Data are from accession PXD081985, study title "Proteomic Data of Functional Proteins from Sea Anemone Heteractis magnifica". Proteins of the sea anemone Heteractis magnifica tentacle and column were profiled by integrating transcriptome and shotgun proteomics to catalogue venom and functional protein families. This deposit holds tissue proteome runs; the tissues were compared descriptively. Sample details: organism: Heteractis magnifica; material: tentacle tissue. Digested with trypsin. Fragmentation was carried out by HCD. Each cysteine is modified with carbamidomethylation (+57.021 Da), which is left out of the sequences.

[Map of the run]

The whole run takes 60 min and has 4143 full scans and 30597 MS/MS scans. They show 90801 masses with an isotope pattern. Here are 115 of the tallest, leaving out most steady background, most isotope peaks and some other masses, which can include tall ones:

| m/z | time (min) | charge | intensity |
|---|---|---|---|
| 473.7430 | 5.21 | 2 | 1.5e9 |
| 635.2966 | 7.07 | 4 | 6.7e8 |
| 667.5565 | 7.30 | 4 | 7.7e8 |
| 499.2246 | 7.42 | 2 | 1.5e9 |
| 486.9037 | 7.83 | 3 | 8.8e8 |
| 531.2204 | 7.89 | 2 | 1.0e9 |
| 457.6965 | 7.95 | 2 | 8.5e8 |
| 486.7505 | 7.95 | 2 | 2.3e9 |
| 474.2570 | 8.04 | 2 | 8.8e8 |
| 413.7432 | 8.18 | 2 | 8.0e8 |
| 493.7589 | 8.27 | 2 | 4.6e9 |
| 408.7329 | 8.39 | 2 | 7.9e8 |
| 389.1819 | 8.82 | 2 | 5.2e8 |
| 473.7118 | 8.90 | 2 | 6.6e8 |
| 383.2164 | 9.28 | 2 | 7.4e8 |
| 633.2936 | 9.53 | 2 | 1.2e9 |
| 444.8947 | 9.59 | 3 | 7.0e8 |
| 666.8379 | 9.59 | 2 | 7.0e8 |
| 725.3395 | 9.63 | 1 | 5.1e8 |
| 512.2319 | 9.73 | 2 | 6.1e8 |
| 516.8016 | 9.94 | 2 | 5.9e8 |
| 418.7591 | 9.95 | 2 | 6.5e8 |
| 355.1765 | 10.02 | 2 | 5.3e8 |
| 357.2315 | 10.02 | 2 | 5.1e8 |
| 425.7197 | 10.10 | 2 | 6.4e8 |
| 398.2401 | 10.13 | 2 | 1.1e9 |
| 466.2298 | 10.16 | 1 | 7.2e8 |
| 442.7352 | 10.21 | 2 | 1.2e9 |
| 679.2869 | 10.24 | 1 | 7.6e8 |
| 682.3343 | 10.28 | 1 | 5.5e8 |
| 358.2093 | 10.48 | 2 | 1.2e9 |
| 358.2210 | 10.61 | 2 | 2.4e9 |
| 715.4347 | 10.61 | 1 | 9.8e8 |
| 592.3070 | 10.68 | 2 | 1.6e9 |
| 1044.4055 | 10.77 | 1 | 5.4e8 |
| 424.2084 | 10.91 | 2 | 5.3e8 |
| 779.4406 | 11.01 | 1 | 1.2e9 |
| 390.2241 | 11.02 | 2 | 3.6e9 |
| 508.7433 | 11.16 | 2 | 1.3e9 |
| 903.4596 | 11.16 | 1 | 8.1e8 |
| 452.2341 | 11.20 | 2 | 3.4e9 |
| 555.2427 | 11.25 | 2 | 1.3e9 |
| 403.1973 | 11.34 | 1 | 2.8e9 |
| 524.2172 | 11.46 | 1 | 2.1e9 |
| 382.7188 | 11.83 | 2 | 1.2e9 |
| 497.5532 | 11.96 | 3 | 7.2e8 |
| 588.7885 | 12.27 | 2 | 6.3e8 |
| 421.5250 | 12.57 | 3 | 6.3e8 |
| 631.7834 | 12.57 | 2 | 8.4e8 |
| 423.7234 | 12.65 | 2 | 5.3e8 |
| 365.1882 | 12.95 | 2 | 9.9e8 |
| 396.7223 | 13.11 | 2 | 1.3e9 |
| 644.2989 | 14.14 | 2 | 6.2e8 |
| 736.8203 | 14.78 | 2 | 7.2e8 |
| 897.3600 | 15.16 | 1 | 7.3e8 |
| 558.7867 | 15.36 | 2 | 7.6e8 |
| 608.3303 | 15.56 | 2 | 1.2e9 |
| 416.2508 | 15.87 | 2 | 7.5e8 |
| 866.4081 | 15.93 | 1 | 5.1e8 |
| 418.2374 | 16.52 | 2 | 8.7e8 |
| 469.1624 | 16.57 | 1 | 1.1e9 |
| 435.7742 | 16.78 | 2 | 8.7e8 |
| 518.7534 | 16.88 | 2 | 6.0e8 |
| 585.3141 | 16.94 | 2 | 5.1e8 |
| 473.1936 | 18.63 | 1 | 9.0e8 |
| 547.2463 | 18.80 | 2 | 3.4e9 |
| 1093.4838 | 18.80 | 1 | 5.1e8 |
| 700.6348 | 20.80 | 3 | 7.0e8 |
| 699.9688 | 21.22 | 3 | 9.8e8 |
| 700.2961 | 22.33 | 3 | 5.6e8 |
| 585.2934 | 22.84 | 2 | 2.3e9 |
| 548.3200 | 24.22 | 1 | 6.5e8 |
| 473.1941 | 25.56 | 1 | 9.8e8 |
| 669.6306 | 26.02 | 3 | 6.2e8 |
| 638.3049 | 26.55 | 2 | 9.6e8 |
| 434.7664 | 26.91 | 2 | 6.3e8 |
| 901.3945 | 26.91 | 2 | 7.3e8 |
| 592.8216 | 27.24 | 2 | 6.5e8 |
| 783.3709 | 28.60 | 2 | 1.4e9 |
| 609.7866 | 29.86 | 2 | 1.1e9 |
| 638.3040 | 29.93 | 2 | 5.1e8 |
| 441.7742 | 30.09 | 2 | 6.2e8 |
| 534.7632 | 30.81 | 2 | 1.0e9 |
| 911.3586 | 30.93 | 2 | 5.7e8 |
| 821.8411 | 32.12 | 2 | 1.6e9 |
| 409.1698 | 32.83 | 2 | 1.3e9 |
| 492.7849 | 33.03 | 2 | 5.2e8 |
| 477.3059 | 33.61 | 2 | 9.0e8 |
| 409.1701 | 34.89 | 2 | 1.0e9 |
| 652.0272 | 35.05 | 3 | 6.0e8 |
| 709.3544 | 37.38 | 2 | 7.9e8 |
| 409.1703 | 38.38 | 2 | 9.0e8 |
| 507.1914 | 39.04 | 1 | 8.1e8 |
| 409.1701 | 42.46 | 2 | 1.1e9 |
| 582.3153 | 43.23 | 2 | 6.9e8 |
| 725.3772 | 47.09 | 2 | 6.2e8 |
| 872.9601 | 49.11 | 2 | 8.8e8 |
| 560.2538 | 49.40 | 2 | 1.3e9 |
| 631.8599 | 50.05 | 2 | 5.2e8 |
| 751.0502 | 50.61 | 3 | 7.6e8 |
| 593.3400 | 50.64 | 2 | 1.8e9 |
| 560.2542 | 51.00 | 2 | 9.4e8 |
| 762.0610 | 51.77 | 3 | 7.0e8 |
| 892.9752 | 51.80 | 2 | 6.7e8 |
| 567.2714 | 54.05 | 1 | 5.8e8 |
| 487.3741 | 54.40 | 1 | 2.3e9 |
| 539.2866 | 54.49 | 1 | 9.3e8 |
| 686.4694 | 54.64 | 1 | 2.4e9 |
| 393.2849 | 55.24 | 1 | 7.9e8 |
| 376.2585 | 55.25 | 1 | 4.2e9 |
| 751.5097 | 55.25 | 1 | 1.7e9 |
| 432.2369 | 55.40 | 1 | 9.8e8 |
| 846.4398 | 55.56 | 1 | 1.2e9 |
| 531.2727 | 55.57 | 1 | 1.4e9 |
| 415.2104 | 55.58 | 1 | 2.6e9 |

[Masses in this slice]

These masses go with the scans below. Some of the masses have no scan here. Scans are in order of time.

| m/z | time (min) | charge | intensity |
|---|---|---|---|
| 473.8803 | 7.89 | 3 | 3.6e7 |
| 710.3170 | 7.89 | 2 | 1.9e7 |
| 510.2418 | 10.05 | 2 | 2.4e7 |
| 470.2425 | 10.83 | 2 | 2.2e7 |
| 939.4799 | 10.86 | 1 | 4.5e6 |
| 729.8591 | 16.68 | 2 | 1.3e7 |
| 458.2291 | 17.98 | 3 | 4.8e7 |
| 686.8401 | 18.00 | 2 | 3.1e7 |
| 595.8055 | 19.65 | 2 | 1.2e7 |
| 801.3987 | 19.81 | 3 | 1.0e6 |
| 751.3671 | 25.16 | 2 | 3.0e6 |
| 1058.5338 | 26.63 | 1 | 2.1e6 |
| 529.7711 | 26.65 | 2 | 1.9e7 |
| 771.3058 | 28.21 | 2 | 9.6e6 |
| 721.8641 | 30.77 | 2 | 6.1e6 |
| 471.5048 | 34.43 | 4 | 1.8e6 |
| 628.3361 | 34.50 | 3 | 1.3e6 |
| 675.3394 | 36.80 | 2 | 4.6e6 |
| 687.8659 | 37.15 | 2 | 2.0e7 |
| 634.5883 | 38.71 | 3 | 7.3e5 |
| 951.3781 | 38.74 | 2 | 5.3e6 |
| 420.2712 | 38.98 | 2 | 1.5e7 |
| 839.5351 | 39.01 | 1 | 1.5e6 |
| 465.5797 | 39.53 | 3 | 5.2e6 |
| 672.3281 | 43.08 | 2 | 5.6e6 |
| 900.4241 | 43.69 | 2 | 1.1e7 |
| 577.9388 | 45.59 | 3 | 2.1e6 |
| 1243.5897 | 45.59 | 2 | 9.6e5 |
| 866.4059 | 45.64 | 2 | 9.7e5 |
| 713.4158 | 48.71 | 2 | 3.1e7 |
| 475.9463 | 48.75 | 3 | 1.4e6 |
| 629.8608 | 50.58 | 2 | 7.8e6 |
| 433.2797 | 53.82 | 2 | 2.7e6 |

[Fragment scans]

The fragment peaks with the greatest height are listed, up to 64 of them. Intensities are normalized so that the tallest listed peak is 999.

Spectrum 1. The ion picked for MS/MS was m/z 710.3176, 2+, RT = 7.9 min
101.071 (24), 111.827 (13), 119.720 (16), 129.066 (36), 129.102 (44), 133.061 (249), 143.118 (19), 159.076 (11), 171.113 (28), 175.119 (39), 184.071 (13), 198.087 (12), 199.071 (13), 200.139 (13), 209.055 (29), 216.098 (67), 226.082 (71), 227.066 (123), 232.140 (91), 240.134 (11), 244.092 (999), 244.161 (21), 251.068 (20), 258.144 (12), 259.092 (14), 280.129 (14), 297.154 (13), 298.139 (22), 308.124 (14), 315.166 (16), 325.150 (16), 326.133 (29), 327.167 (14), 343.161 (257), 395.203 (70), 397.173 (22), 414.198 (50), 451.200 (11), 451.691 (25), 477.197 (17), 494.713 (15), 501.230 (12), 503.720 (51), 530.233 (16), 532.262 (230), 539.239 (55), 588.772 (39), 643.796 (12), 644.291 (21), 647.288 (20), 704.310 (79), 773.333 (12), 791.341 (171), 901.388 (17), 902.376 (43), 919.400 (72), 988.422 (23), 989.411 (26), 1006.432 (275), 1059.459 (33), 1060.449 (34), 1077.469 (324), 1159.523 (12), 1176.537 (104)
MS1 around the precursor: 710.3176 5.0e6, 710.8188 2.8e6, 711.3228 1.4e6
Assignments: 175.119 = y1 +R, 232.140 = y2 +G, 395.203 = y3 +Y, 532.262 = y4 +H, 647.288 = y5 +D, 704.310 = y6 +G, 791.341 = y7 +S, 919.400 = y8 +Q, 1006.432 = y9 +S, 503.720 = y9 2+, 1077.469 = y10 +A, 539.239 = y10 2+, 1176.537 = y11 +V, 588.772 = y11 2+, 244.092 = b2 +DQ, 343.161 = b3 +V, 414.198 = b4 +A, 501.230 = b5 +S, 901.388 = y8-H2O, 902.376 = y8-NH3, 451.200 = y8-H2O 2+, 451.691 = y8-NH3 2+, 988.422 = y9-H2O, 989.411 = y9-NH3, 494.713 = y9-H2O 2+, 1059.459 = y10-H2O, 1060.449 = y10-NH3, 530.233 = y10-H2O 2+, 643.796 = y12-H2O 2+, 644.291 = y12-NH3 2+, 226.082 = b2-H2O, 227.066 = b2-NH3, 325.150 = b3-H2O, 326.133 = b3-NH3, 397.173 = b4-NH3, 216.098 = a2, 315.166 = a3, 143.118 = int(VA-CO), 159.076 = int(AS), 171.113 = int(VA), 240.134 = int(VAS-H2O), 258.144 = int(VAS), 101.071 = Q immonium
What it could be:
#1 DQVASQSGDHYGR [very strong, 99%]

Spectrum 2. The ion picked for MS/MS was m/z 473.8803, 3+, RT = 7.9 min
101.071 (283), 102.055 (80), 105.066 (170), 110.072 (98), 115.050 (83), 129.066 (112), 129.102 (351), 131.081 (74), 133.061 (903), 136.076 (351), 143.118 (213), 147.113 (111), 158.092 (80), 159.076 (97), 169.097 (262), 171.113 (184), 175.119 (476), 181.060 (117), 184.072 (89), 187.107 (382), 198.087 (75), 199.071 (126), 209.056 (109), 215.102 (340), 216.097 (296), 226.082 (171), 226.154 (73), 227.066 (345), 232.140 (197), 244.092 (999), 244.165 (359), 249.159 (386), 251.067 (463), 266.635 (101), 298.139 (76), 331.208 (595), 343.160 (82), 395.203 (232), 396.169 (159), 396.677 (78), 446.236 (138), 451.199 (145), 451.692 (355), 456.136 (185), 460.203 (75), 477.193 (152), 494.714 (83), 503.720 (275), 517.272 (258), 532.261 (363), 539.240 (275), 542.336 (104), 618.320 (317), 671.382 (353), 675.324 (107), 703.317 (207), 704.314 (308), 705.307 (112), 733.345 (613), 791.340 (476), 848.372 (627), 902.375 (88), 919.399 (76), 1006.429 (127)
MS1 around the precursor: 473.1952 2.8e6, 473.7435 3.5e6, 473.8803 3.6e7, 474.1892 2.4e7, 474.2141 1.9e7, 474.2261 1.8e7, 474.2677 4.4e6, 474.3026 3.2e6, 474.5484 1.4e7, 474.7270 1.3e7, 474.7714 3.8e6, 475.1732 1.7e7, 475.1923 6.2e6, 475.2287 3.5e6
The same neutral mass as scan 1, in a different charge state and at about the same time. Recurring here: scan 1's y3, y4, y6, y7, y8, y9, y9 2+ and y10 2+.
Assignments: 175.119 = y1 +R, 232.140 = y2 +G, 395.203 = y3 +Y, 532.261 = y4 +H, 266.635 = y4 2+, 704.314 = y6 +GD, 791.340 = y7 +S, 919.399 = y8 +Q, 460.203 = y8 2+, 1006.429 = y9 +S, 503.720 = y9 2+, 539.240 = y10 2+ +A, 244.092 = b2 +DQ, 343.160 = b3 +V, 158.092 = y1-NH3, 902.375 = y8-NH3, 451.199 = y8-H2O 2+, 451.692 = y8-NH3 2+, 494.714 = y9-H2O 2+, 226.082 = b2-H2O, 227.066 = b2-NH3, 216.097 = a2, 101.071 = Q immonium, 110.072 = H immonium, 136.076 = Y immonium
What it could be:
#1 DQVASQSGDHYGR [very strong, 99%]

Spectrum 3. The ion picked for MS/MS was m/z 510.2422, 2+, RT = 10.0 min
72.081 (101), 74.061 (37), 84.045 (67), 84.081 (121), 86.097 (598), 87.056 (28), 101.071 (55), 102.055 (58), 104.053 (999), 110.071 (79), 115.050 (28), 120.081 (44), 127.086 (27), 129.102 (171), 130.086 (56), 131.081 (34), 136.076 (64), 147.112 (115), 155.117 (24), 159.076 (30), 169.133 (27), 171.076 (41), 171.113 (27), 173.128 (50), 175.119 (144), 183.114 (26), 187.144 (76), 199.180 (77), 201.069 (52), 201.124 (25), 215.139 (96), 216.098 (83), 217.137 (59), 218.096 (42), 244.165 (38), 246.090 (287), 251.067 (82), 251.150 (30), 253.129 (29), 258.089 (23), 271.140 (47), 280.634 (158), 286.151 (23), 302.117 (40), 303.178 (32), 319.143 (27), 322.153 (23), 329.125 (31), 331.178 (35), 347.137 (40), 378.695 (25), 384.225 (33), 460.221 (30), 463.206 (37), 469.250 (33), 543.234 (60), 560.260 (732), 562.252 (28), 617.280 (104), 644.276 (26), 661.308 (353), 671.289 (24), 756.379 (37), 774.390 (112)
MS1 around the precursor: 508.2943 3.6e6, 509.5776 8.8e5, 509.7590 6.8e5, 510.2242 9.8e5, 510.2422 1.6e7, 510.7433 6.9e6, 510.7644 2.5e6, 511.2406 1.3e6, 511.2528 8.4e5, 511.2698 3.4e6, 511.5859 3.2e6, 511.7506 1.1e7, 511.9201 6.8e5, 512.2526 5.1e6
Assignments: 175.119 = y1 +R, 303.178 = y2 +Q, 463.206 = y3 +C, 560.260 = y4 +P, 280.634 = y4 2+, 661.308 = y5 +T, 774.390 = y6 +L, 115.050 = b2 +GG, 246.090 = b3 +M, 460.221 = b5 +LT, 286.151 = y2-NH3, 543.234 = y4-NH3, 644.276 = y5-NH3, 322.153 = y5-H2O 2+, 756.379 = y6-H2O, 378.695 = y6-H2O 2+, 87.056 = a2, 218.096 = a3, 187.144 = int(LT-CO), 215.139 = int(LT), 258.089 = int(PC), 74.061 = T immonium, 84.045 = Q-NH3 immonium, 86.097 = L/I immonium, 101.071 = Q immonium, 104.053 = M immonium
What it could be:
#1 GGMLTPCQR [very strong, 99%]

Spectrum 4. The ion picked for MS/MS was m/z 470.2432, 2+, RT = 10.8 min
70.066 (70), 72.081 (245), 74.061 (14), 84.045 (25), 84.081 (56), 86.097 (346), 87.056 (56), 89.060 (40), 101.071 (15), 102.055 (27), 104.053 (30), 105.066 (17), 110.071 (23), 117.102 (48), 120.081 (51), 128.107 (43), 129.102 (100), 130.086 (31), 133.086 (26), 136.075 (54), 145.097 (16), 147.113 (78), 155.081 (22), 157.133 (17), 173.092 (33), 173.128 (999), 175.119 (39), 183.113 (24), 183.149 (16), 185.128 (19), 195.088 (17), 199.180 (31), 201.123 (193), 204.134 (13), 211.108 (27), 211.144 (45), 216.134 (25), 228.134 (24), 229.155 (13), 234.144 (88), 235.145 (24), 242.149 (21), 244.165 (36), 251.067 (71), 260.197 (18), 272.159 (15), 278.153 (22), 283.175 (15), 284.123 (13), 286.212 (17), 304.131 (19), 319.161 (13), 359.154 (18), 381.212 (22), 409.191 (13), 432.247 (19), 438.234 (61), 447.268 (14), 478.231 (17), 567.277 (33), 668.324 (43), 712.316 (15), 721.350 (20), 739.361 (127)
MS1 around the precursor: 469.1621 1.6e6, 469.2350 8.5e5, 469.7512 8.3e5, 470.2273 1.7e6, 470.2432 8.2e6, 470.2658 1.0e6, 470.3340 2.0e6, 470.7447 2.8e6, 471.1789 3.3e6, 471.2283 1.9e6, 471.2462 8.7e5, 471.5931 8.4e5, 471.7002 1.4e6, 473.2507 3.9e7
Assignments: 147.113 = y1 +K, 234.144 = y2 +S, 381.212 = y3 +F, 438.234 = y4 +G, 567.277 = y5 +E, 668.324 = y6 +T, 739.361 = y7 +A, 201.123 = b2 +SI, 272.159 = b3 +A, 129.102 = y1-H2O, 130.086 = y1-NH3, 216.134 = y2-H2O, 211.108 = y4-NH3 2+, 721.350 = y7-H2O, 183.113 = b2-H2O, 173.128 = a2, 244.165 = a3, 145.097 = int(AT-CO), 155.081 = int(AT-H2O), 157.133 = int(IA-CO), 173.092 = int(AT), 185.128 = int(IA), 359.154 = int(ATEG), 74.061 = T immonium, 84.045 = E-H2O immonium, 84.081 = K-NH3 immonium, 86.097 = L/I immonium, 102.055 = E immonium, 120.081 = F immonium
What it could be:
#1 SIATEGFSK [very strong, 99%]

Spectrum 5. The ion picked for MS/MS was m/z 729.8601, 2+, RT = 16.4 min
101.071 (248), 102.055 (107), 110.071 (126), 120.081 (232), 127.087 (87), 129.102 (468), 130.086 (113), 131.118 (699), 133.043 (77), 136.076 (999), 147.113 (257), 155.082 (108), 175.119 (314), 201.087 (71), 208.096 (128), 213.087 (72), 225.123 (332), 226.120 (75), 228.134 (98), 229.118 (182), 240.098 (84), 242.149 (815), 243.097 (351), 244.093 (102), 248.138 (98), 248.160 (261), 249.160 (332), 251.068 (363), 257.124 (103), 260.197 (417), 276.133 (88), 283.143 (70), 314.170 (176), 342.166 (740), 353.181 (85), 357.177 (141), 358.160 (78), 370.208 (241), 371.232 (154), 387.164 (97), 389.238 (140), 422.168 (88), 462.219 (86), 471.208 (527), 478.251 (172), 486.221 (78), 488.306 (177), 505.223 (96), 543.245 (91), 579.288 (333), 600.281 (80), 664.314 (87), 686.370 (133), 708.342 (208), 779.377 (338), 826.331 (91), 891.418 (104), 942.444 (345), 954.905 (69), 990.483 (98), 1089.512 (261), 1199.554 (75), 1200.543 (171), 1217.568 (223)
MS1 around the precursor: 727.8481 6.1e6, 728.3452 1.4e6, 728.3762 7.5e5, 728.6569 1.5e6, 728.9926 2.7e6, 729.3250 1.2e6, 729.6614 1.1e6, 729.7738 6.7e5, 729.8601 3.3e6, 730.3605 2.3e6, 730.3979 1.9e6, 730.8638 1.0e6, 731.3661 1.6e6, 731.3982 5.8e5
Assignments: 147.113 = y1 +K, 248.160 = y2 +T, 478.251 = y4 +TE, 708.342 = y6 +ET, 779.377 = y7 +A, 942.444 = y8 +Y, 1089.512 = y9 +F, 1217.568 = y10 +Q, 242.149 = b2 +LQ, 370.208 = b3 +Q, 129.102 = y1-H2O, 130.086 = y1-NH3, 1199.554 = y10-H2O, 1200.543 = y10-NH3, 600.281 = y10-H2O 2+, 664.314 = y11-H2O 2+, 225.123 = b2-NH3, 353.181 = b3-NH3, 201.087 = int(AE), 248.138 = int(QF-CO), 257.124 = int(QQ), 276.133 = int(QF), 101.071 = Q immonium, 102.055 = E immonium, 120.081 = F immonium, 136.076 = Y immonium
What it could be:
#1 LQQFYAETTETK [very strong, 99%]

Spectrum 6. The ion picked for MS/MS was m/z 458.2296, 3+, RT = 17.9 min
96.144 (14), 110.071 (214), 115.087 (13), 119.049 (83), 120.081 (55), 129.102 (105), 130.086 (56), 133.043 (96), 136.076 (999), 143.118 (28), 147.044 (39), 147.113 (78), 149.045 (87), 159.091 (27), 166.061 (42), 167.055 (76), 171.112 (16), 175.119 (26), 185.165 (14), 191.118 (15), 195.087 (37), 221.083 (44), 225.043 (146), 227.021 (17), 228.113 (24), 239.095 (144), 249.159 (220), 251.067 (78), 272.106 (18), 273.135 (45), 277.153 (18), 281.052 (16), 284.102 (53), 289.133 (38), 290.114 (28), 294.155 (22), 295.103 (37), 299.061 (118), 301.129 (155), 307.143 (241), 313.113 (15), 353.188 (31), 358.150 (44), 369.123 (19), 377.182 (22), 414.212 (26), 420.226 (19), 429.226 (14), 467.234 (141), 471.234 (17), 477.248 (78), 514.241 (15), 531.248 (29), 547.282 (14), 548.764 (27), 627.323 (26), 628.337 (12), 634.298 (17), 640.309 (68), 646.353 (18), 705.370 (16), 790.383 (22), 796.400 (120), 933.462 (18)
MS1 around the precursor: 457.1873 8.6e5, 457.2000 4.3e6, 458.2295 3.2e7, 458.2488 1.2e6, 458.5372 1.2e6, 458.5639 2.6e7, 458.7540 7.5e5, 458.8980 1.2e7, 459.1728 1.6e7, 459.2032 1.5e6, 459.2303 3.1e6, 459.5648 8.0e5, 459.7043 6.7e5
Assignments: 147.113 = y1 +K, 307.143 = y2 +C, 420.226 = y3 +I, 477.248 = y4 +G, 640.309 = y5 +Y, 796.400 = y7 +GV, 933.462 = y8 +H, 467.234 = y8 2+, 548.764 = y9 2+ +Y, 277.153 = b2 +YI, 634.298 = b5 +YHG, 129.102 = y1-H2O, 130.086 = y1-NH3, 289.133 = y2-H2O, 290.114 = y2-NH3, 249.159 = a2, 143.118 = int(GI-CO), 171.112 = int(GI), 195.087 = int(HG), 273.135 = int(YH-CO), 294.155 = int(HGV), 301.129 = int(YH), 358.150 = int(YHG), 377.182 = int(GVYG), 414.212 = int(IYH), 471.234 = int(IYHG), 110.071 = H immonium, 133.043 = C(cam) immonium, 136.076 = Y immonium
What it could be:
#1 YIYHGVYGICK [very strong, 99%]

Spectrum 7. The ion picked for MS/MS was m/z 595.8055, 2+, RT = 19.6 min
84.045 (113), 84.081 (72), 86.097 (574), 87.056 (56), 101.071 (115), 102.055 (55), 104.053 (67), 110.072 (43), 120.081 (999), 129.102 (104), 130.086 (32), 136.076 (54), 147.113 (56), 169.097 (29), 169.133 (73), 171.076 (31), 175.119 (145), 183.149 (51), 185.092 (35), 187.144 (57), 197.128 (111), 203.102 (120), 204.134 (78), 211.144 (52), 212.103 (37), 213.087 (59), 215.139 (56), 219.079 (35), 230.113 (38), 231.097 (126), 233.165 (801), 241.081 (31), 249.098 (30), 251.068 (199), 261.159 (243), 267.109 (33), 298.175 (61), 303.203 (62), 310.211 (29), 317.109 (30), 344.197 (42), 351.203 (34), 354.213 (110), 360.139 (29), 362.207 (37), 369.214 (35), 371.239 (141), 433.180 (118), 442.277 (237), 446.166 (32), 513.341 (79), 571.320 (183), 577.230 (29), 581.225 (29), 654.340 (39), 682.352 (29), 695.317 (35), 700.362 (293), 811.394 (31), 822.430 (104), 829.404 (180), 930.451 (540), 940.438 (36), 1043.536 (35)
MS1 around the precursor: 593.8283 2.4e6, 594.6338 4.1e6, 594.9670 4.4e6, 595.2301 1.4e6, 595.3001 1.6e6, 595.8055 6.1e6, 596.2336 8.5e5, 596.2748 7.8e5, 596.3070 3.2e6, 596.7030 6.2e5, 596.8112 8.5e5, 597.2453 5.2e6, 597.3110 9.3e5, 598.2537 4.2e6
Assignments: 175.119 = y1 +R, 371.239 = y3 +PV, 442.277 = y4 +A, 571.320 = y5 +E, 700.362 = y6 +E, 829.404 = y7 +E, 930.451 = y8 +T, 1043.536 = y9 +L, 261.159 = b2 +FL, 362.207 = b3 +T, 354.213 = y3-NH3, 682.352 = y6-H2O, 811.394 = y7-H2O, 344.197 = b3-H2O, 233.165 = a2, 169.097 = int(AP), 169.133 = int(PV-CO), 187.144 = int(LT-CO), 197.128 = int(PV), 203.102 = int(TE-CO), 213.087 = int(TE-H2O), 215.139 = int(LT), 231.097 = int(TE), 360.139 = int(TEE), 84.045 = E-H2O immonium, 86.097 = L/I immonium, 102.055 = E immonium, 120.081 = F immonium
What it could be:
#1 FLTEEEAPVR [very strong, 99%]

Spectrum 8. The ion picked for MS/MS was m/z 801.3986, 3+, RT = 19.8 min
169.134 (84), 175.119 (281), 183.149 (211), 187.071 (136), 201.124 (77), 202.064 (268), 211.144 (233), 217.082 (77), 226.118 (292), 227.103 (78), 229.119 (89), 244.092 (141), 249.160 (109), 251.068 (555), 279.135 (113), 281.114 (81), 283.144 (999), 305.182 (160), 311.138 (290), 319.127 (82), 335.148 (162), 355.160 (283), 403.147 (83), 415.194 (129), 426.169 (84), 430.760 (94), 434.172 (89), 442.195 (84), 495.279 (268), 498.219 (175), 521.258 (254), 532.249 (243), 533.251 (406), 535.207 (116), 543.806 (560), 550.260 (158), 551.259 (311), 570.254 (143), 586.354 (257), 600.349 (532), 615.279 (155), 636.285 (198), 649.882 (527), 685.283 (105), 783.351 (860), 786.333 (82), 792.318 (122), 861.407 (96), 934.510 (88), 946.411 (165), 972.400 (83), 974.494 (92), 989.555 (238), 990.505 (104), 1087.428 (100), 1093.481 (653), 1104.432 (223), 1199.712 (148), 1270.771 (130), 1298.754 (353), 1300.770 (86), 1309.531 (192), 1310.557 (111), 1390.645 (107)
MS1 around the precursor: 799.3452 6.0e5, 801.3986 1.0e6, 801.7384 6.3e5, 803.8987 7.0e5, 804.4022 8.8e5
Assignments: 305.182 = y3 +TGK, 521.258 = y5 +SE, 636.285 = y6 +D, 783.351 = y7 +F, 946.411 = y8 +Y, 1093.481 = y9 +F
What it could be:
#1 VVGPCTAYFRRFYFDSETGK as its M+2 isotope [weak, 60%]

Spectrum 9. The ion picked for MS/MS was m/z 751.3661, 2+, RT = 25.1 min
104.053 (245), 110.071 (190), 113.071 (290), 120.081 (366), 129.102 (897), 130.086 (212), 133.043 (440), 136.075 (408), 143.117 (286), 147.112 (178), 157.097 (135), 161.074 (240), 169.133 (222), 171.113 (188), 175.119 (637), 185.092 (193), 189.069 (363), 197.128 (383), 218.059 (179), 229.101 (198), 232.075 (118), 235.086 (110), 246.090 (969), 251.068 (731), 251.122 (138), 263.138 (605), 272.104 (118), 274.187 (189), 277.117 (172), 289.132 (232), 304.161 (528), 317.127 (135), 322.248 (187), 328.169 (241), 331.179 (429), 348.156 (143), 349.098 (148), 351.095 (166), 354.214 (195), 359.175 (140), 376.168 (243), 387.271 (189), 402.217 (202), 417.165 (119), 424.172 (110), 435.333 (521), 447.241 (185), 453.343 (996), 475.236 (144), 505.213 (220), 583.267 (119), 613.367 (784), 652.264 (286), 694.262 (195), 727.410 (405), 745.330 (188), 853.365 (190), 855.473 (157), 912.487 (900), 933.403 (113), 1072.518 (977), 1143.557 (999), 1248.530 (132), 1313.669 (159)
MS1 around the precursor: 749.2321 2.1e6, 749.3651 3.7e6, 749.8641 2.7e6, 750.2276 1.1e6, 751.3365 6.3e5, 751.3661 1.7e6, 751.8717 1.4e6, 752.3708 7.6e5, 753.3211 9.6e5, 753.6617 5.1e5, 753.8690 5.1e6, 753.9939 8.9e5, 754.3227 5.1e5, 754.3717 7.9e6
Assignments: 175.119 = y1 +R, 274.187 = y2 +V, 387.271 = y3 +L, 613.367 = y5 +PE, 727.410 = y6 +N, 855.473 = y7 +Q, 912.487 = y8 +G, 1072.518 = y9 +C, 1143.557 = y10 +A, 1313.669 = y12 +GL, 189.069 = b2 +GM, 246.090 = b3 +G, 359.175 = b4 +L, 161.074 = a2, 331.179 = a4, 104.053 = M immonium, 133.043 = C(cam) immonium
What it could be:
#1 GMGLACGQNPELVR [very strong, 99%]

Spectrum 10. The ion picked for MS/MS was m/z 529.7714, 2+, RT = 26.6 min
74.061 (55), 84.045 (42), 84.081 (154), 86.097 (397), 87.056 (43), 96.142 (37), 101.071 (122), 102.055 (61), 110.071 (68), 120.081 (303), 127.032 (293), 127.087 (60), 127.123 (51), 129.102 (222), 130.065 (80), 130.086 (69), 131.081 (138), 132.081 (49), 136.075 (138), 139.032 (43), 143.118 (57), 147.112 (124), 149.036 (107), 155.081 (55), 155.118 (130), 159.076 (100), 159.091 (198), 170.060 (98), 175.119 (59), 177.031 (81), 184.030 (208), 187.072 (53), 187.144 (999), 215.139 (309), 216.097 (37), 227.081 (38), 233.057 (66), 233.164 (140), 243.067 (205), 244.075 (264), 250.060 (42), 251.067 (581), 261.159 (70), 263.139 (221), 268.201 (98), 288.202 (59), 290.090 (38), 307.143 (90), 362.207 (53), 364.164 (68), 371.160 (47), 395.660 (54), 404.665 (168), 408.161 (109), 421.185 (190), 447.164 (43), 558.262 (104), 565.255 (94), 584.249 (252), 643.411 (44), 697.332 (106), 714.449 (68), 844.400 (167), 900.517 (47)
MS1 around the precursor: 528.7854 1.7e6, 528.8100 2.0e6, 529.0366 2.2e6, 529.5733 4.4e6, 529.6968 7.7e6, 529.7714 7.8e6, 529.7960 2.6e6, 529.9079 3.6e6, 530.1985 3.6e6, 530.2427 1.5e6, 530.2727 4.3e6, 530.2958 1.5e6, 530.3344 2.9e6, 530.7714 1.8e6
Assignments: 147.112 = y1 +K, 307.143 = y2 +C, 364.164 = y3 +G, 421.185 = y4 +G, 584.249 = y5 +Y, 697.332 = y6 +L, 844.400 = y7 +F, 215.139 = b2 +TL, 362.207 = b3 +F, 129.102 = y1-H2O, 130.086 = y1-NH3, 74.061 = a1, 187.144 = a2, 84.081 = K-NH3 immonium, 86.097 = L/I immonium, 120.081 = F immonium, 136.075 = Y immonium
What it could be:
#1 TLFLYGGCK [very strong, 99%]

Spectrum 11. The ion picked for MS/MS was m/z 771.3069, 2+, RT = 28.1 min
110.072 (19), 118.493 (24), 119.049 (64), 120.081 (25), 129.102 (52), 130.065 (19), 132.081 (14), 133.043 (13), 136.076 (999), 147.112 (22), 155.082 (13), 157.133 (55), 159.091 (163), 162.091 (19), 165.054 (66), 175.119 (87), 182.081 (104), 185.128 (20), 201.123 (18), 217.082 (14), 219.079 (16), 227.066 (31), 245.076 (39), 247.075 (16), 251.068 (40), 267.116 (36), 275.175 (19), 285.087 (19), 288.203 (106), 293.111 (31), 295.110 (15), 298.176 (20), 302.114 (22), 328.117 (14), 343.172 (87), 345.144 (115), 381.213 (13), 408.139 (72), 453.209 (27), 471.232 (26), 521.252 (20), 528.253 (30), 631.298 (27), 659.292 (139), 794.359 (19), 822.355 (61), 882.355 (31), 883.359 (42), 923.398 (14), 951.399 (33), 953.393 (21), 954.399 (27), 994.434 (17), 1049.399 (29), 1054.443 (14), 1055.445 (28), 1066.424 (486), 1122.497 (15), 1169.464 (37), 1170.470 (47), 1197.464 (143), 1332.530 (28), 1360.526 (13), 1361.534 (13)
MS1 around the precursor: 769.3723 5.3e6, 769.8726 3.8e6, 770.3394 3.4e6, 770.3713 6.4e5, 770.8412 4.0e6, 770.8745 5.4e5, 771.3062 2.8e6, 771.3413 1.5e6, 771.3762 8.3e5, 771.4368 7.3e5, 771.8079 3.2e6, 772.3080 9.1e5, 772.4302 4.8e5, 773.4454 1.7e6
Assignments: 182.081 = y1 +Y, 345.144 = y2 +Y, 343.172 = b3 +RAD, 471.232 = b4 +Q, 528.253 = b5 +G, 659.292 = b6 +M, 822.355 = b7 +Y, 951.399 = b8 +E, 1066.424 = b9 +D, 1197.464 = b10 +M, 1360.526 = b11 +Y, 1049.399 = b9-NH3, 631.298 = a6, 794.359 = a7, 923.398 = a8, 1169.464 = a10, 1332.530 = a11, 217.082 = int(ED-CO), 219.079 = int(DM-CO), 227.066 = int(ED-H2O), 245.076 = int(ED), 247.075 = int(DM), 267.116 = int(MY-CO), 293.111 = int(YE), 295.110 = int(MY), 408.139 = int(YED), 136.076 = Y immonium, 1170.470 = a10 isotope, 1361.534 = b11 isotope
What it could be:
#1 RADQGMYEDMYY [very strong, 99%]

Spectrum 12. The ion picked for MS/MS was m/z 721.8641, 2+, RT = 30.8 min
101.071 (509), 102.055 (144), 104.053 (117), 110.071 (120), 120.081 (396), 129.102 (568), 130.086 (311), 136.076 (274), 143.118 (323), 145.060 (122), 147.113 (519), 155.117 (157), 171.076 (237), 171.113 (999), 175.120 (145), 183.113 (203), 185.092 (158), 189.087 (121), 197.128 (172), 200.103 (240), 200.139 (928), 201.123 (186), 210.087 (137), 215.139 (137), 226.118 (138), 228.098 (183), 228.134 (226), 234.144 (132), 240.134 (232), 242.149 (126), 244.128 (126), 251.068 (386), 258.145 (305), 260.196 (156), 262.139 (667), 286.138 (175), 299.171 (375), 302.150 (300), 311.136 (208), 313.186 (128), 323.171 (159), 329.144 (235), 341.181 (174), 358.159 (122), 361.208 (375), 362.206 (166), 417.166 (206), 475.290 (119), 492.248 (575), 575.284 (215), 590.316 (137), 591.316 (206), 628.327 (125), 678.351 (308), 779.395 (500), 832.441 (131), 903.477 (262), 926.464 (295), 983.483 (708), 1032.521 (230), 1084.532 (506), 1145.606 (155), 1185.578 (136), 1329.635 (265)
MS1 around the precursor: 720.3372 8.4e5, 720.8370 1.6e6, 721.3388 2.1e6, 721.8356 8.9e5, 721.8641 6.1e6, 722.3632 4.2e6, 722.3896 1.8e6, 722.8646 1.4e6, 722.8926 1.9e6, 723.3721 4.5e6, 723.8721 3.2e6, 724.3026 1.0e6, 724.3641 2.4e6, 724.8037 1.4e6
Assignments: -
What it could be: no reliable match

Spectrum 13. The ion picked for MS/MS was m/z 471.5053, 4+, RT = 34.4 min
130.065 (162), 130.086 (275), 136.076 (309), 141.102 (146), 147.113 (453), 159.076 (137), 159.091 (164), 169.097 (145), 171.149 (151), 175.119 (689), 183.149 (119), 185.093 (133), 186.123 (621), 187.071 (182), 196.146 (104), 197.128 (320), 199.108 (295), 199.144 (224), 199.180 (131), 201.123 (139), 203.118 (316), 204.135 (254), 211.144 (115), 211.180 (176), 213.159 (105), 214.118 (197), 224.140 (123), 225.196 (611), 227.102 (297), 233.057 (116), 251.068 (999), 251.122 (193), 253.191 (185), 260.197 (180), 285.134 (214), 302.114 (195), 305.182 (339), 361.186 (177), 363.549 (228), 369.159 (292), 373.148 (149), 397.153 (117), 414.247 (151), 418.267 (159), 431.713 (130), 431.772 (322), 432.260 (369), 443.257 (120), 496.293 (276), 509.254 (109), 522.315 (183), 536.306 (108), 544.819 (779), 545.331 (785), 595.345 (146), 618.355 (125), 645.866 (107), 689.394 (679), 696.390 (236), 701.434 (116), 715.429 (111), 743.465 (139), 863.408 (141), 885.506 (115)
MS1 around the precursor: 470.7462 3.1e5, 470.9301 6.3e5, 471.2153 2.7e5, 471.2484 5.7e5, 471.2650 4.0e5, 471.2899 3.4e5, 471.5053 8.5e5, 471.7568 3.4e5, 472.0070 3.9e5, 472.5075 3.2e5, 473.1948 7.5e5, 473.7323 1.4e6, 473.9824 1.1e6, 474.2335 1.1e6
Assignments: 175.119 = y1 +R, 522.315 = y4 +PHL, 431.772 = y7 2+ +ALR, 496.293 = y8 2+ +E, 544.819 = y9 2+ +P, 363.549 = y9 3+, 595.345 = y10 2+ +T, 645.866 = y11 2+ +T, 696.390 = y12 2+ +T, 214.118 = b2 +NV, 361.186 = b3 +F, 536.306 = y9-NH3 2+, 186.123 = a2
What it could be:
#1 NVFMTTTPEALRPHLR [very strong, 99%]

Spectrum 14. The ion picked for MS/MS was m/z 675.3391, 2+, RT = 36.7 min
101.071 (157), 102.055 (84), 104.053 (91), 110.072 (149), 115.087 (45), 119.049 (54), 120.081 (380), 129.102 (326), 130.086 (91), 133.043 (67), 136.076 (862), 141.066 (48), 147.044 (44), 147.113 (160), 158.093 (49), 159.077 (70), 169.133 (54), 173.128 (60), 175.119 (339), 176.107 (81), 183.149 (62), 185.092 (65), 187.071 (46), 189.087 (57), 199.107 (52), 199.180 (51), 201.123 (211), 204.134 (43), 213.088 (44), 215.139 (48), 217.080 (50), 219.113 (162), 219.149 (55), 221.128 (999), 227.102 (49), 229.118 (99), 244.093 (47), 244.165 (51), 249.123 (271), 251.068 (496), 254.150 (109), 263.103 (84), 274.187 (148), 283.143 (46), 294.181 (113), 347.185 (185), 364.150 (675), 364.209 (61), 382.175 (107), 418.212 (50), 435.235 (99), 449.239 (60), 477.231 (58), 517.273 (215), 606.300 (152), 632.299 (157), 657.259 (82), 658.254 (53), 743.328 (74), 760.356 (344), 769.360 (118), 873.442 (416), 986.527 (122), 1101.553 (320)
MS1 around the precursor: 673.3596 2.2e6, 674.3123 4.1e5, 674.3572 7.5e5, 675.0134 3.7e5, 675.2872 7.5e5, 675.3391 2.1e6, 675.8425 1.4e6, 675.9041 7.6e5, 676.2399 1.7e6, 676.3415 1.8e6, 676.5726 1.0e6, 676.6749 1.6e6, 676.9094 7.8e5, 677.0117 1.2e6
Assignments: 175.119 = y1 +R, 274.187 = y2 +V, 517.273 = y4 +NE, 632.299 = y5 +D, 760.356 = y6 +Q, 873.442 = y7 +L, 986.527 = y8 +I, 1101.553 = y9 +D, 249.123 = b2 +TF, 364.150 = b3 +D, 477.231 = b4 +I, 158.093 = y1-NH3, 743.328 = y6-NH3, 221.128 = a2, 449.239 = a4, 201.123 = int(DI-CO), 229.118 = int(DI), 244.093 = int(QD), 263.103 = int(FD), 101.071 = Q immonium, 102.055 = E immonium, 120.081 = F immonium
What it could be:
#1 TFDILQDNEVR [very strong, 99%]

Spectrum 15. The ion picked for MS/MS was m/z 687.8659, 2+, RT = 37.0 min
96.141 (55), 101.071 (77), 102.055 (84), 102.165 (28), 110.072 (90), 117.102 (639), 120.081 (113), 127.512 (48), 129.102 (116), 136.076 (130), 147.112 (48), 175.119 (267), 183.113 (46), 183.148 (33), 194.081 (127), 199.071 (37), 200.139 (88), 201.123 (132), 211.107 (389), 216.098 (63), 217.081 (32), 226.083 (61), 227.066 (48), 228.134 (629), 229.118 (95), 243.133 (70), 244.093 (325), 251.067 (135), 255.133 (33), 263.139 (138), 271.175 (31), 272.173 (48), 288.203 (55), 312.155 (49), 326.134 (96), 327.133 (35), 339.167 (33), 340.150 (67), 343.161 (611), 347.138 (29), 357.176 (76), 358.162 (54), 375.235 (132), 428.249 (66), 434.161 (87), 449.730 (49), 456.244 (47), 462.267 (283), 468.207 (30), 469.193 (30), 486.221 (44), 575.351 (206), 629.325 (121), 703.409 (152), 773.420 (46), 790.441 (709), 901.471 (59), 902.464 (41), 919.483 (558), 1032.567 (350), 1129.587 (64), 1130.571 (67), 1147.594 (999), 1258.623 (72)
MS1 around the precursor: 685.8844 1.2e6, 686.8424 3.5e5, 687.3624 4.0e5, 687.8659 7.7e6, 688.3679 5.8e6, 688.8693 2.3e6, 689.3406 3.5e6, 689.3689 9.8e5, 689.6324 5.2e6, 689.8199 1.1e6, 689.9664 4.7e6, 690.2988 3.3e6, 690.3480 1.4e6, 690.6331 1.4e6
Assignments: 175.119 = y1 +R, 288.203 = y2 +L, 375.235 = y3 +S, 462.267 = y4 +S, 575.351 = y5 +L, 703.409 = y6 +Q, 790.441 = y7 +S, 919.483 = y8 +E, 1032.567 = y9 +L, 1147.594 = y10 +D, 228.134 = b2 +VQ, 343.161 = b3 +D, 456.244 = b4 +L, 271.175 = y2-NH3, 773.420 = y7-NH3, 901.471 = y8-H2O, 902.464 = y8-NH3, 1129.587 = y10-H2O, 1130.571 = y10-NH3, 1258.623 = y11-NH3, 629.325 = y11-H2O 2+, 211.107 = b2-NH3, 326.134 = b3-NH3, 200.139 = a2, 428.249 = a4, 183.113 = int(LS-H2O), 199.071 = int(ES-H2O), 201.123 = int(LS), 216.098 = int(SQ), 217.081 = int(ES), 229.118 = int(DL), 243.133 = int(LE), 244.093 = int(QD), 340.150 = int(DLE-H2O), 357.176 = int(QDL), 358.162 = int(DLE), 486.221 = int(QDLE), 101.071 = Q immonium, 102.055 = E immonium
What it could be:
#1 VQDLESQLSSLR [very strong, 99%]

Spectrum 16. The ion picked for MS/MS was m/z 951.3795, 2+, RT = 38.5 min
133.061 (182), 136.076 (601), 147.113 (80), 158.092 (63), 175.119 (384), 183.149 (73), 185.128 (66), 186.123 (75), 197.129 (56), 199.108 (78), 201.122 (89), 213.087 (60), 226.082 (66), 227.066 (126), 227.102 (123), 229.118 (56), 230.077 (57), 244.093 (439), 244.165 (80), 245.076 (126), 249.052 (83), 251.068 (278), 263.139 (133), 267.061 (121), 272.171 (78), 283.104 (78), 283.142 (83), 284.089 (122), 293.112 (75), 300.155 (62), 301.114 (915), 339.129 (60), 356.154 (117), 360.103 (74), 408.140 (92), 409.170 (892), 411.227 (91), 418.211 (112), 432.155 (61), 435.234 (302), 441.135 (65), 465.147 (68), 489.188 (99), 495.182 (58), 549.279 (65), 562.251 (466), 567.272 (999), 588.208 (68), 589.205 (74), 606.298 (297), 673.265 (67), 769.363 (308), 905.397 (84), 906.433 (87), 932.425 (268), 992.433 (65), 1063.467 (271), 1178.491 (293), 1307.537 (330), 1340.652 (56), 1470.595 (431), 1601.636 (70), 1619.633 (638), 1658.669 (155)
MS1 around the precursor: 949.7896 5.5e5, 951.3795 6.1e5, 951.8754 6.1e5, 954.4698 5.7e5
Assignments: 175.119 = y1 +R, 435.234 = y3 +PY, 549.279 = y4 +N, 606.298 = y5 +G, 769.363 = y6 +Y, 932.425 = y7 +Y, 1063.467 = y8 +M, 1178.491 = y9 +D, 1307.537 = y10 +E, 1470.595 = y11 +Y, 1601.636 = y12 +M, 1658.669 = y13 +G, 244.093 = b2 +DQ, 301.114 = b3 +G, 432.155 = b4 +M, 158.092 = y1-NH3, 418.211 = y3-NH3, 226.082 = b2-H2O, 227.066 = b2-NH3, 283.104 = b3-H2O, 284.089 = b3-NH3, 245.076 = int(ED), 293.112 = int(YE), 408.140 = int(YED), 136.076 = Y immonium
What it could be:
#1 DQGMYEDMYYGNPYR [very strong, 99%]

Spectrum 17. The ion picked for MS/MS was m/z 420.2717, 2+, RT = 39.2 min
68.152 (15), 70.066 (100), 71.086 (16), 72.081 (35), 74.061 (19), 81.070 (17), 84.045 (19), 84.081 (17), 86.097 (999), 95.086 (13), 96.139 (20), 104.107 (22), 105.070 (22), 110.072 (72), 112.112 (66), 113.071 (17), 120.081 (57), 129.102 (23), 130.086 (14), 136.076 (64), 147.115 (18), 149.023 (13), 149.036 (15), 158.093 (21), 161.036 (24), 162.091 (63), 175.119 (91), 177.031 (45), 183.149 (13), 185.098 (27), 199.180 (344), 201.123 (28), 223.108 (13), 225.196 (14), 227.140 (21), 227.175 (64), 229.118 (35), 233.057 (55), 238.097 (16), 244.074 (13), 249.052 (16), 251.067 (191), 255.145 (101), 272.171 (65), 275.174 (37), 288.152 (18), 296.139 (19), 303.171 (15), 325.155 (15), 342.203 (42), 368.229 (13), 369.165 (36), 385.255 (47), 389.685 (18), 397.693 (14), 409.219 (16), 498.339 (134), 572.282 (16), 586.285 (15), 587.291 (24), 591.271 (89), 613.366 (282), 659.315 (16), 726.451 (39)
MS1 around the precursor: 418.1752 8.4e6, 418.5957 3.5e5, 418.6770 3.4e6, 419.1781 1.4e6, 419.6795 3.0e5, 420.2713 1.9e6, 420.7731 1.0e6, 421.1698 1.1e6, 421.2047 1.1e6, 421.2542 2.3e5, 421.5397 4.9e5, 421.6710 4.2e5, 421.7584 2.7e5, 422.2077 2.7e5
Assignments: 175.119 = y1 +R, 272.171 = y2 +P, 385.255 = y3 +L, 498.339 = y4 +I, 613.366 = y5 +D, 726.451 = y6 +L, 227.175 = b2 +LL, 342.203 = b3 +D, 158.093 = y1-NH3, 255.145 = y2-NH3, 368.229 = y3-NH3, 199.180 = a2, 201.123 = int(LD-CO), 229.118 = int(LD), 70.066 = P immonium, 86.097 = L/I immonium
What it could be:
#1 LLDILPR [strong, 95%]

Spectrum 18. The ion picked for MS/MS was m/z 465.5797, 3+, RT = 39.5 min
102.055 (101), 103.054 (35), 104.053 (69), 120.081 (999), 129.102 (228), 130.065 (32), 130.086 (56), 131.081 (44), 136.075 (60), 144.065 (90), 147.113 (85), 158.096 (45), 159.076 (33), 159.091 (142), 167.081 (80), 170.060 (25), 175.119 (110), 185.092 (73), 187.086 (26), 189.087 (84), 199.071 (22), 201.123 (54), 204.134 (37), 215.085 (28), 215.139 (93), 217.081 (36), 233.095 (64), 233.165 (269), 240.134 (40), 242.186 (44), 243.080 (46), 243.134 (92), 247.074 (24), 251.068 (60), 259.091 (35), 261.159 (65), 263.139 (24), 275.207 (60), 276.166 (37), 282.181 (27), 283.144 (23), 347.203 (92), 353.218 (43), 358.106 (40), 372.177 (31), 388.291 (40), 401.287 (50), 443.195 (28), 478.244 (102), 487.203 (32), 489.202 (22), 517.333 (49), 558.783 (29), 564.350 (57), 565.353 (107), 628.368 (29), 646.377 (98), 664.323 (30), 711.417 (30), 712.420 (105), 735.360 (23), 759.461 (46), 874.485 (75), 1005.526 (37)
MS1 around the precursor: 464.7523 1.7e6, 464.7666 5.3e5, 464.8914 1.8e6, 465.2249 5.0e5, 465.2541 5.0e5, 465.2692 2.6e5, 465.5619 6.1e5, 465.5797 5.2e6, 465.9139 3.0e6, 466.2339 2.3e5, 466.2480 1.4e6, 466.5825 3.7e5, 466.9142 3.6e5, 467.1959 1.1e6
Assignments: 147.113 = y1 +K, 275.207 = y2 +K, 388.291 = y3 +L, 517.333 = y4 +E, 646.377 = y5 +E, 759.461 = y6 +I, 874.485 = y7 +D, 1005.526 = y8 +M, 261.159 = b2 +FL, 129.102 = y1-H2O, 130.086 = y1-NH3, 628.368 = y5-H2O, 558.783 = y9-H2O 2+, 233.165 = a2, 215.139 = int(LE-CO), 242.186 = int(LK), 243.134 = int(LE), 247.074 = int(MD), 259.091 = int(EE), 372.177 = int(IEE), 487.203 = int(DIEE), 489.202 = int(LEMD), 102.055 = E immonium, 104.053 = M immonium, 120.081 = F immonium
What it could be:
#1 FLEMDIEELKK [very strong, 99%]

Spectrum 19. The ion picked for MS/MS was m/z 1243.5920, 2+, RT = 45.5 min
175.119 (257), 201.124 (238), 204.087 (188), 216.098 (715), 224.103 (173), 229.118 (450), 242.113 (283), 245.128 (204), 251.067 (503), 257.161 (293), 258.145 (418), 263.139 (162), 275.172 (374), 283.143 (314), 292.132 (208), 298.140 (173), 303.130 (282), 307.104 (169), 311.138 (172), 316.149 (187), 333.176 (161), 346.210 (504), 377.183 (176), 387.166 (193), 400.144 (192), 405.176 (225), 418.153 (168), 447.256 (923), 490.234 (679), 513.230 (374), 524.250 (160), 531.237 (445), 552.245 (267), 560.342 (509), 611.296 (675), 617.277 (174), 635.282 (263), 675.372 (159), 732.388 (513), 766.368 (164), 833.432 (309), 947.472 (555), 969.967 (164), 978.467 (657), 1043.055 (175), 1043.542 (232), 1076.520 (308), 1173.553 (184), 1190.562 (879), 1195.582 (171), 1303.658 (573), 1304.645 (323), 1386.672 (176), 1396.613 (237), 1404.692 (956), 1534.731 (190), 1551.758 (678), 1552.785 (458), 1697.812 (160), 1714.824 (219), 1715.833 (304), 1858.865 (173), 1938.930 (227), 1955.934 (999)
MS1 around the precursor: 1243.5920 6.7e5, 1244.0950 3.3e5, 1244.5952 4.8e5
Assignments: -
What it could be: no confident match

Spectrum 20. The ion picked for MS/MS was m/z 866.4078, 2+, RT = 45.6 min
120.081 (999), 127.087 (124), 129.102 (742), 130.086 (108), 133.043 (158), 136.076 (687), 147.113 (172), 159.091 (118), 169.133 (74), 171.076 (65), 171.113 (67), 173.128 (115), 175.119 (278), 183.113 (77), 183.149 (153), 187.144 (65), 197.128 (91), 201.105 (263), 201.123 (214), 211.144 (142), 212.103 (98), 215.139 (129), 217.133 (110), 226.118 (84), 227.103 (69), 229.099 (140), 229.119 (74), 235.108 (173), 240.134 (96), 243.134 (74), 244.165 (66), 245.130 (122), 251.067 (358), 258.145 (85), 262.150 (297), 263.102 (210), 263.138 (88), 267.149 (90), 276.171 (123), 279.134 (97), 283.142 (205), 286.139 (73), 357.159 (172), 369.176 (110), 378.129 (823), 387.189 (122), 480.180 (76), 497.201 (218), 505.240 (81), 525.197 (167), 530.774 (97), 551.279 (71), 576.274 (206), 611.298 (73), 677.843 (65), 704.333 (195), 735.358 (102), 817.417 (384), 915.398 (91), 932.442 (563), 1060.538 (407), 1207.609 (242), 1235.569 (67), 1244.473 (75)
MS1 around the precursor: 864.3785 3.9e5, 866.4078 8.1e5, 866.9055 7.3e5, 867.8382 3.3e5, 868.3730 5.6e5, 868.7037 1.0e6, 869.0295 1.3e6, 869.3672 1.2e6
Assignments: 175.119 = y1 +R, 262.150 = y2 +S, 505.240 = y4 +NE, 576.274 = y5 +A, 704.333 = y6 +Q, 817.417 = y7 +L, 932.442 = y8 +D, 1060.538 = y9 +K, 530.774 = y9 2+, 1207.609 = y10 +F, 677.843 = y11 2+ +F, 735.358 = y12 2+ +D, 263.102 = b2 +FD, 378.129 = b3 +D, 525.197 = b4 +F, 915.398 = b7 +FKD, 235.108 = a2, 497.201 = a4, 201.123 = int(DL-CO), 229.119 = int(DL), 276.171 = int(FK), 120.081 = F immonium
What it could be:
#1 FDDFFKDLQANESR [strong, 90%]

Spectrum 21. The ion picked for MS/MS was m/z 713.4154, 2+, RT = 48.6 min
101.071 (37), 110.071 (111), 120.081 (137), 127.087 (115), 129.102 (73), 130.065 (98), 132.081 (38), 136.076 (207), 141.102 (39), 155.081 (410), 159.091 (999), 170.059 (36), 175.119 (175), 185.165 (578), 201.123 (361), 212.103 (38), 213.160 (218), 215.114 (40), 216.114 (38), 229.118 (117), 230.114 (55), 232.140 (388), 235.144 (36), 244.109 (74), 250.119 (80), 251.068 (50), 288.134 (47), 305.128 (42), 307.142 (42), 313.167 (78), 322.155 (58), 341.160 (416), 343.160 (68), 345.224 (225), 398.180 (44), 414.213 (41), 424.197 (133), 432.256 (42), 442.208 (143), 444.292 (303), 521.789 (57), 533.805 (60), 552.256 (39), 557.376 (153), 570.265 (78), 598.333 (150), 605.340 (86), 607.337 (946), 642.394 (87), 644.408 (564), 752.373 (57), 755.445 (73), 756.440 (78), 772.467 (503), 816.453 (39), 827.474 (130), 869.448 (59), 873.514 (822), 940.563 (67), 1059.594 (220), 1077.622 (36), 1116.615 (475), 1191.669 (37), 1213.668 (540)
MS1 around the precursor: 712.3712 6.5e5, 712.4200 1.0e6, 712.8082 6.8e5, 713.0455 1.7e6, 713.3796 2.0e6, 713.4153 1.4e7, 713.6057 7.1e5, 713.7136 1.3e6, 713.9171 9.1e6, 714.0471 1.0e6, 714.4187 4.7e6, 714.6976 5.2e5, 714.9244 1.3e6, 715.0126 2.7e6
Assignments: 175.119 = y1 +R, 232.140 = y2 +G, 345.224 = y3 +I, 444.292 = y4 +V, 557.376 = y5 +I, 644.408 = y6 +S, 772.467 = y7 +Q, 873.514 = y8 +T, 1059.594 = y9 +W, 1116.615 = y10 +G, 1213.668 = y11 +P, 607.337 = y11 2+, 213.160 = b2 +IV, 869.448 = b8, 215.114 = y2-NH3, 755.445 = y7-NH3, 521.789 = y9-NH3 2+, 598.333 = y11-H2O 2+, 185.165 = a2, 127.087 = int(PG-CO), 155.081 = int(PG), 201.123 = int(SI), 212.103 = int(TQ-H2O), 216.114 = int(GW-CO), 230.114 = int(TQ), 244.109 = int(GW), 288.134 = int(WT), 341.160 = int(PGW), 442.208 = int(PGWT), 570.265 = int(PGWTQ), 101.071 = Q immonium, 159.091 = W immonium
What it could be:
#1 IVPGWTQSIVIGR [very strong, 99%]

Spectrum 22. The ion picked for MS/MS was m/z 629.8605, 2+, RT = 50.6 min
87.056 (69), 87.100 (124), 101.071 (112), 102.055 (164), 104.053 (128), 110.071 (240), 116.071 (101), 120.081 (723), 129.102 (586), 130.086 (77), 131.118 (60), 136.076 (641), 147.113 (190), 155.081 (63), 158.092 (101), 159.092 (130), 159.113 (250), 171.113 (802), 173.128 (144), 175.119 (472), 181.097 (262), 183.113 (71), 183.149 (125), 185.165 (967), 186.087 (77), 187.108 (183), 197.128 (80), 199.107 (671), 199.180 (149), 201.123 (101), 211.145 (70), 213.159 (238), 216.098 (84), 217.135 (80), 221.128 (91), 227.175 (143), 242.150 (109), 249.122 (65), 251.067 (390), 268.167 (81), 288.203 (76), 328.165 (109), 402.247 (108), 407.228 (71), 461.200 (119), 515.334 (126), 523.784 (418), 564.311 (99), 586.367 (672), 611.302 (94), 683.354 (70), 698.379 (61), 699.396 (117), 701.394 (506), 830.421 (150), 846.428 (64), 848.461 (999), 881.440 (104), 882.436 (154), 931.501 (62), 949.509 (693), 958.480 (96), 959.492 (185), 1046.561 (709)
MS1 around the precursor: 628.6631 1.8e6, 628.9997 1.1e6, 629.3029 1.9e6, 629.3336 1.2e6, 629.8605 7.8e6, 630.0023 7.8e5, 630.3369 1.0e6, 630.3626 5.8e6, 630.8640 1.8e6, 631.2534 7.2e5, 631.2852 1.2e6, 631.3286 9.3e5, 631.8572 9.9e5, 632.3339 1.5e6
Assignments: 175.119 = y1 +R, 288.203 = y2 +L, 402.247 = y3 +N, 515.334 = y4 +L, 586.367 = y5 +A, 701.394 = y6 +D, 848.461 = y7 +F, 949.509 = y8 +T, 1046.561 = y9 +P, 523.784 = y9 2+, 213.159 = b2 +VI, 158.092 = y1-NH3, 931.501 = y8-H2O, 185.165 = a2, 171.113 = int(PT-CO), 181.097 = int(PT-H2O), 183.149 = int(IP-CO), 199.107 = int(PT), 211.145 = int(IP), 221.128 = int(TF-CO), 249.122 = int(TF), 461.200 = int(PTFD), 87.056 = N immonium, 120.081 = F immonium
What it could be:
#1 VIPTFDALNLR [very strong, 99%]

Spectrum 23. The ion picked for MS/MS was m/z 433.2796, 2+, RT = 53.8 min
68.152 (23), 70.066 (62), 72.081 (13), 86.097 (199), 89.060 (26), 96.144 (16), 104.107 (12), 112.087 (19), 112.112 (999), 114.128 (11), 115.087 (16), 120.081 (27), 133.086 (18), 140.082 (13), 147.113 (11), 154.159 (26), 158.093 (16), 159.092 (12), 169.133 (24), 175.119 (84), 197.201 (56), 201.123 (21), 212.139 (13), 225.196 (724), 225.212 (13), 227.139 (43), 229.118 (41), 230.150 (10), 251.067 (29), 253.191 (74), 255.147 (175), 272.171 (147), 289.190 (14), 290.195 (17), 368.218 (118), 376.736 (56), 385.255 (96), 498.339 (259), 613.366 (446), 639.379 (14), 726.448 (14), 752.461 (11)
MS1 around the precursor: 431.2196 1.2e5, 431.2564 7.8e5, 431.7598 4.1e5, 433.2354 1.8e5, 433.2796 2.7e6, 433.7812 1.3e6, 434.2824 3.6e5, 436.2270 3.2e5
Relative to scan 17, this peptide measures about 26.02 Da heavier. The peaks in common include scan 17's y1, y2, y3, y4, y5 and y6. Shifted by that mass: scan 17's b2 to 253.191, b3 to 368.218.
Assignments: 175.119 = y1 +R, 272.171 = y2 +P, 385.255 = y3 +L, 498.339 = y4 +I, 613.366 = y5 +D, 726.448 = y6 +L, 253.191 = b2 +[+26.0157]-LL, 368.218 = b3 +D, 158.093 = y1-NH3, 255.147 = y2-NH3, 112.112 = a1, 225.196 = a2, 201.123 = int(LD-CO), 229.118 = int(LD), 70.066 = P immonium, 86.097 = L/I immonium, 112.087 = R-NH3 immonium
What it could be:
#1 [+26.0157]-LLDILPR [moderate, 80%]

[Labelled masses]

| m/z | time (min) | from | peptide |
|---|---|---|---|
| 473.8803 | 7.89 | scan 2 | DQVASQSGDHYGR |
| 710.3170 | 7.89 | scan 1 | DQVASQSGDHYGR |
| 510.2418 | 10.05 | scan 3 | GGMLTPCQR |
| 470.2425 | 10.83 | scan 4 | SIATEGFSK |
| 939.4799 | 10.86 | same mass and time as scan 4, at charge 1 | SIATEGFSK |
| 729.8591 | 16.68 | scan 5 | LQQFYAETTETK |
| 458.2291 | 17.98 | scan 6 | YIYHGVYGICK |
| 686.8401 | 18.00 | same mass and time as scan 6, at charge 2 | YIYHGVYGICK |
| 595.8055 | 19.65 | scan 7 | FLTEEEAPVR |
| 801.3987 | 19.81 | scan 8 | VVGPCTAYFRRFYFDSETGK as its M+2 isotope (uncertain) |
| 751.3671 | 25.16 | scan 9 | GMGLACGQNPELVR |
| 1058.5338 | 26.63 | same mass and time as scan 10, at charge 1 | TLFLYGGCK |
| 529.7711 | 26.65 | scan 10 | TLFLYGGCK |
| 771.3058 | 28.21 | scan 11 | RADQGMYEDMYY |
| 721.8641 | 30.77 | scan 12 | unassigned |
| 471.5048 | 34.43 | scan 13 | NVFMTTTPEALRPHLR |
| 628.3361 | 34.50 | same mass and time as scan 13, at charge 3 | NVFMTTTPEALRPHLR |
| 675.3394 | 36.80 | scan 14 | TFDILQDNEVR |
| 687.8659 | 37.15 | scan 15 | VQDLESQLSSLR |
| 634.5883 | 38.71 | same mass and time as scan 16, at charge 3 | DQGMYEDMYYGNPYR |
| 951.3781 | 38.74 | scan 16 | DQGMYEDMYYGNPYR |
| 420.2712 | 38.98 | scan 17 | LLDILPR |
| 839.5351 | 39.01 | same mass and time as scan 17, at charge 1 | LLDILPR |
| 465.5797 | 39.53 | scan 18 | FLEMDIEELKK |
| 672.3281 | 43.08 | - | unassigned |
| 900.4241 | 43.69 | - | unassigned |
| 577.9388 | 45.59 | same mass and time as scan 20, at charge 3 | FDDFFKDLQANESR |
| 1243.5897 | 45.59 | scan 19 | unassigned |
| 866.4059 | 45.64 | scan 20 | FDDFFKDLQANESR |
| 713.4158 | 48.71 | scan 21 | IVPGWTQSIVIGR |
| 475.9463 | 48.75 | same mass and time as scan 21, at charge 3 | IVPGWTQSIVIGR |
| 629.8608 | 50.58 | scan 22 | VIPTFDALNLR |
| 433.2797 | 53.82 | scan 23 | [+26.0157]-LLDILPR (uncertain) |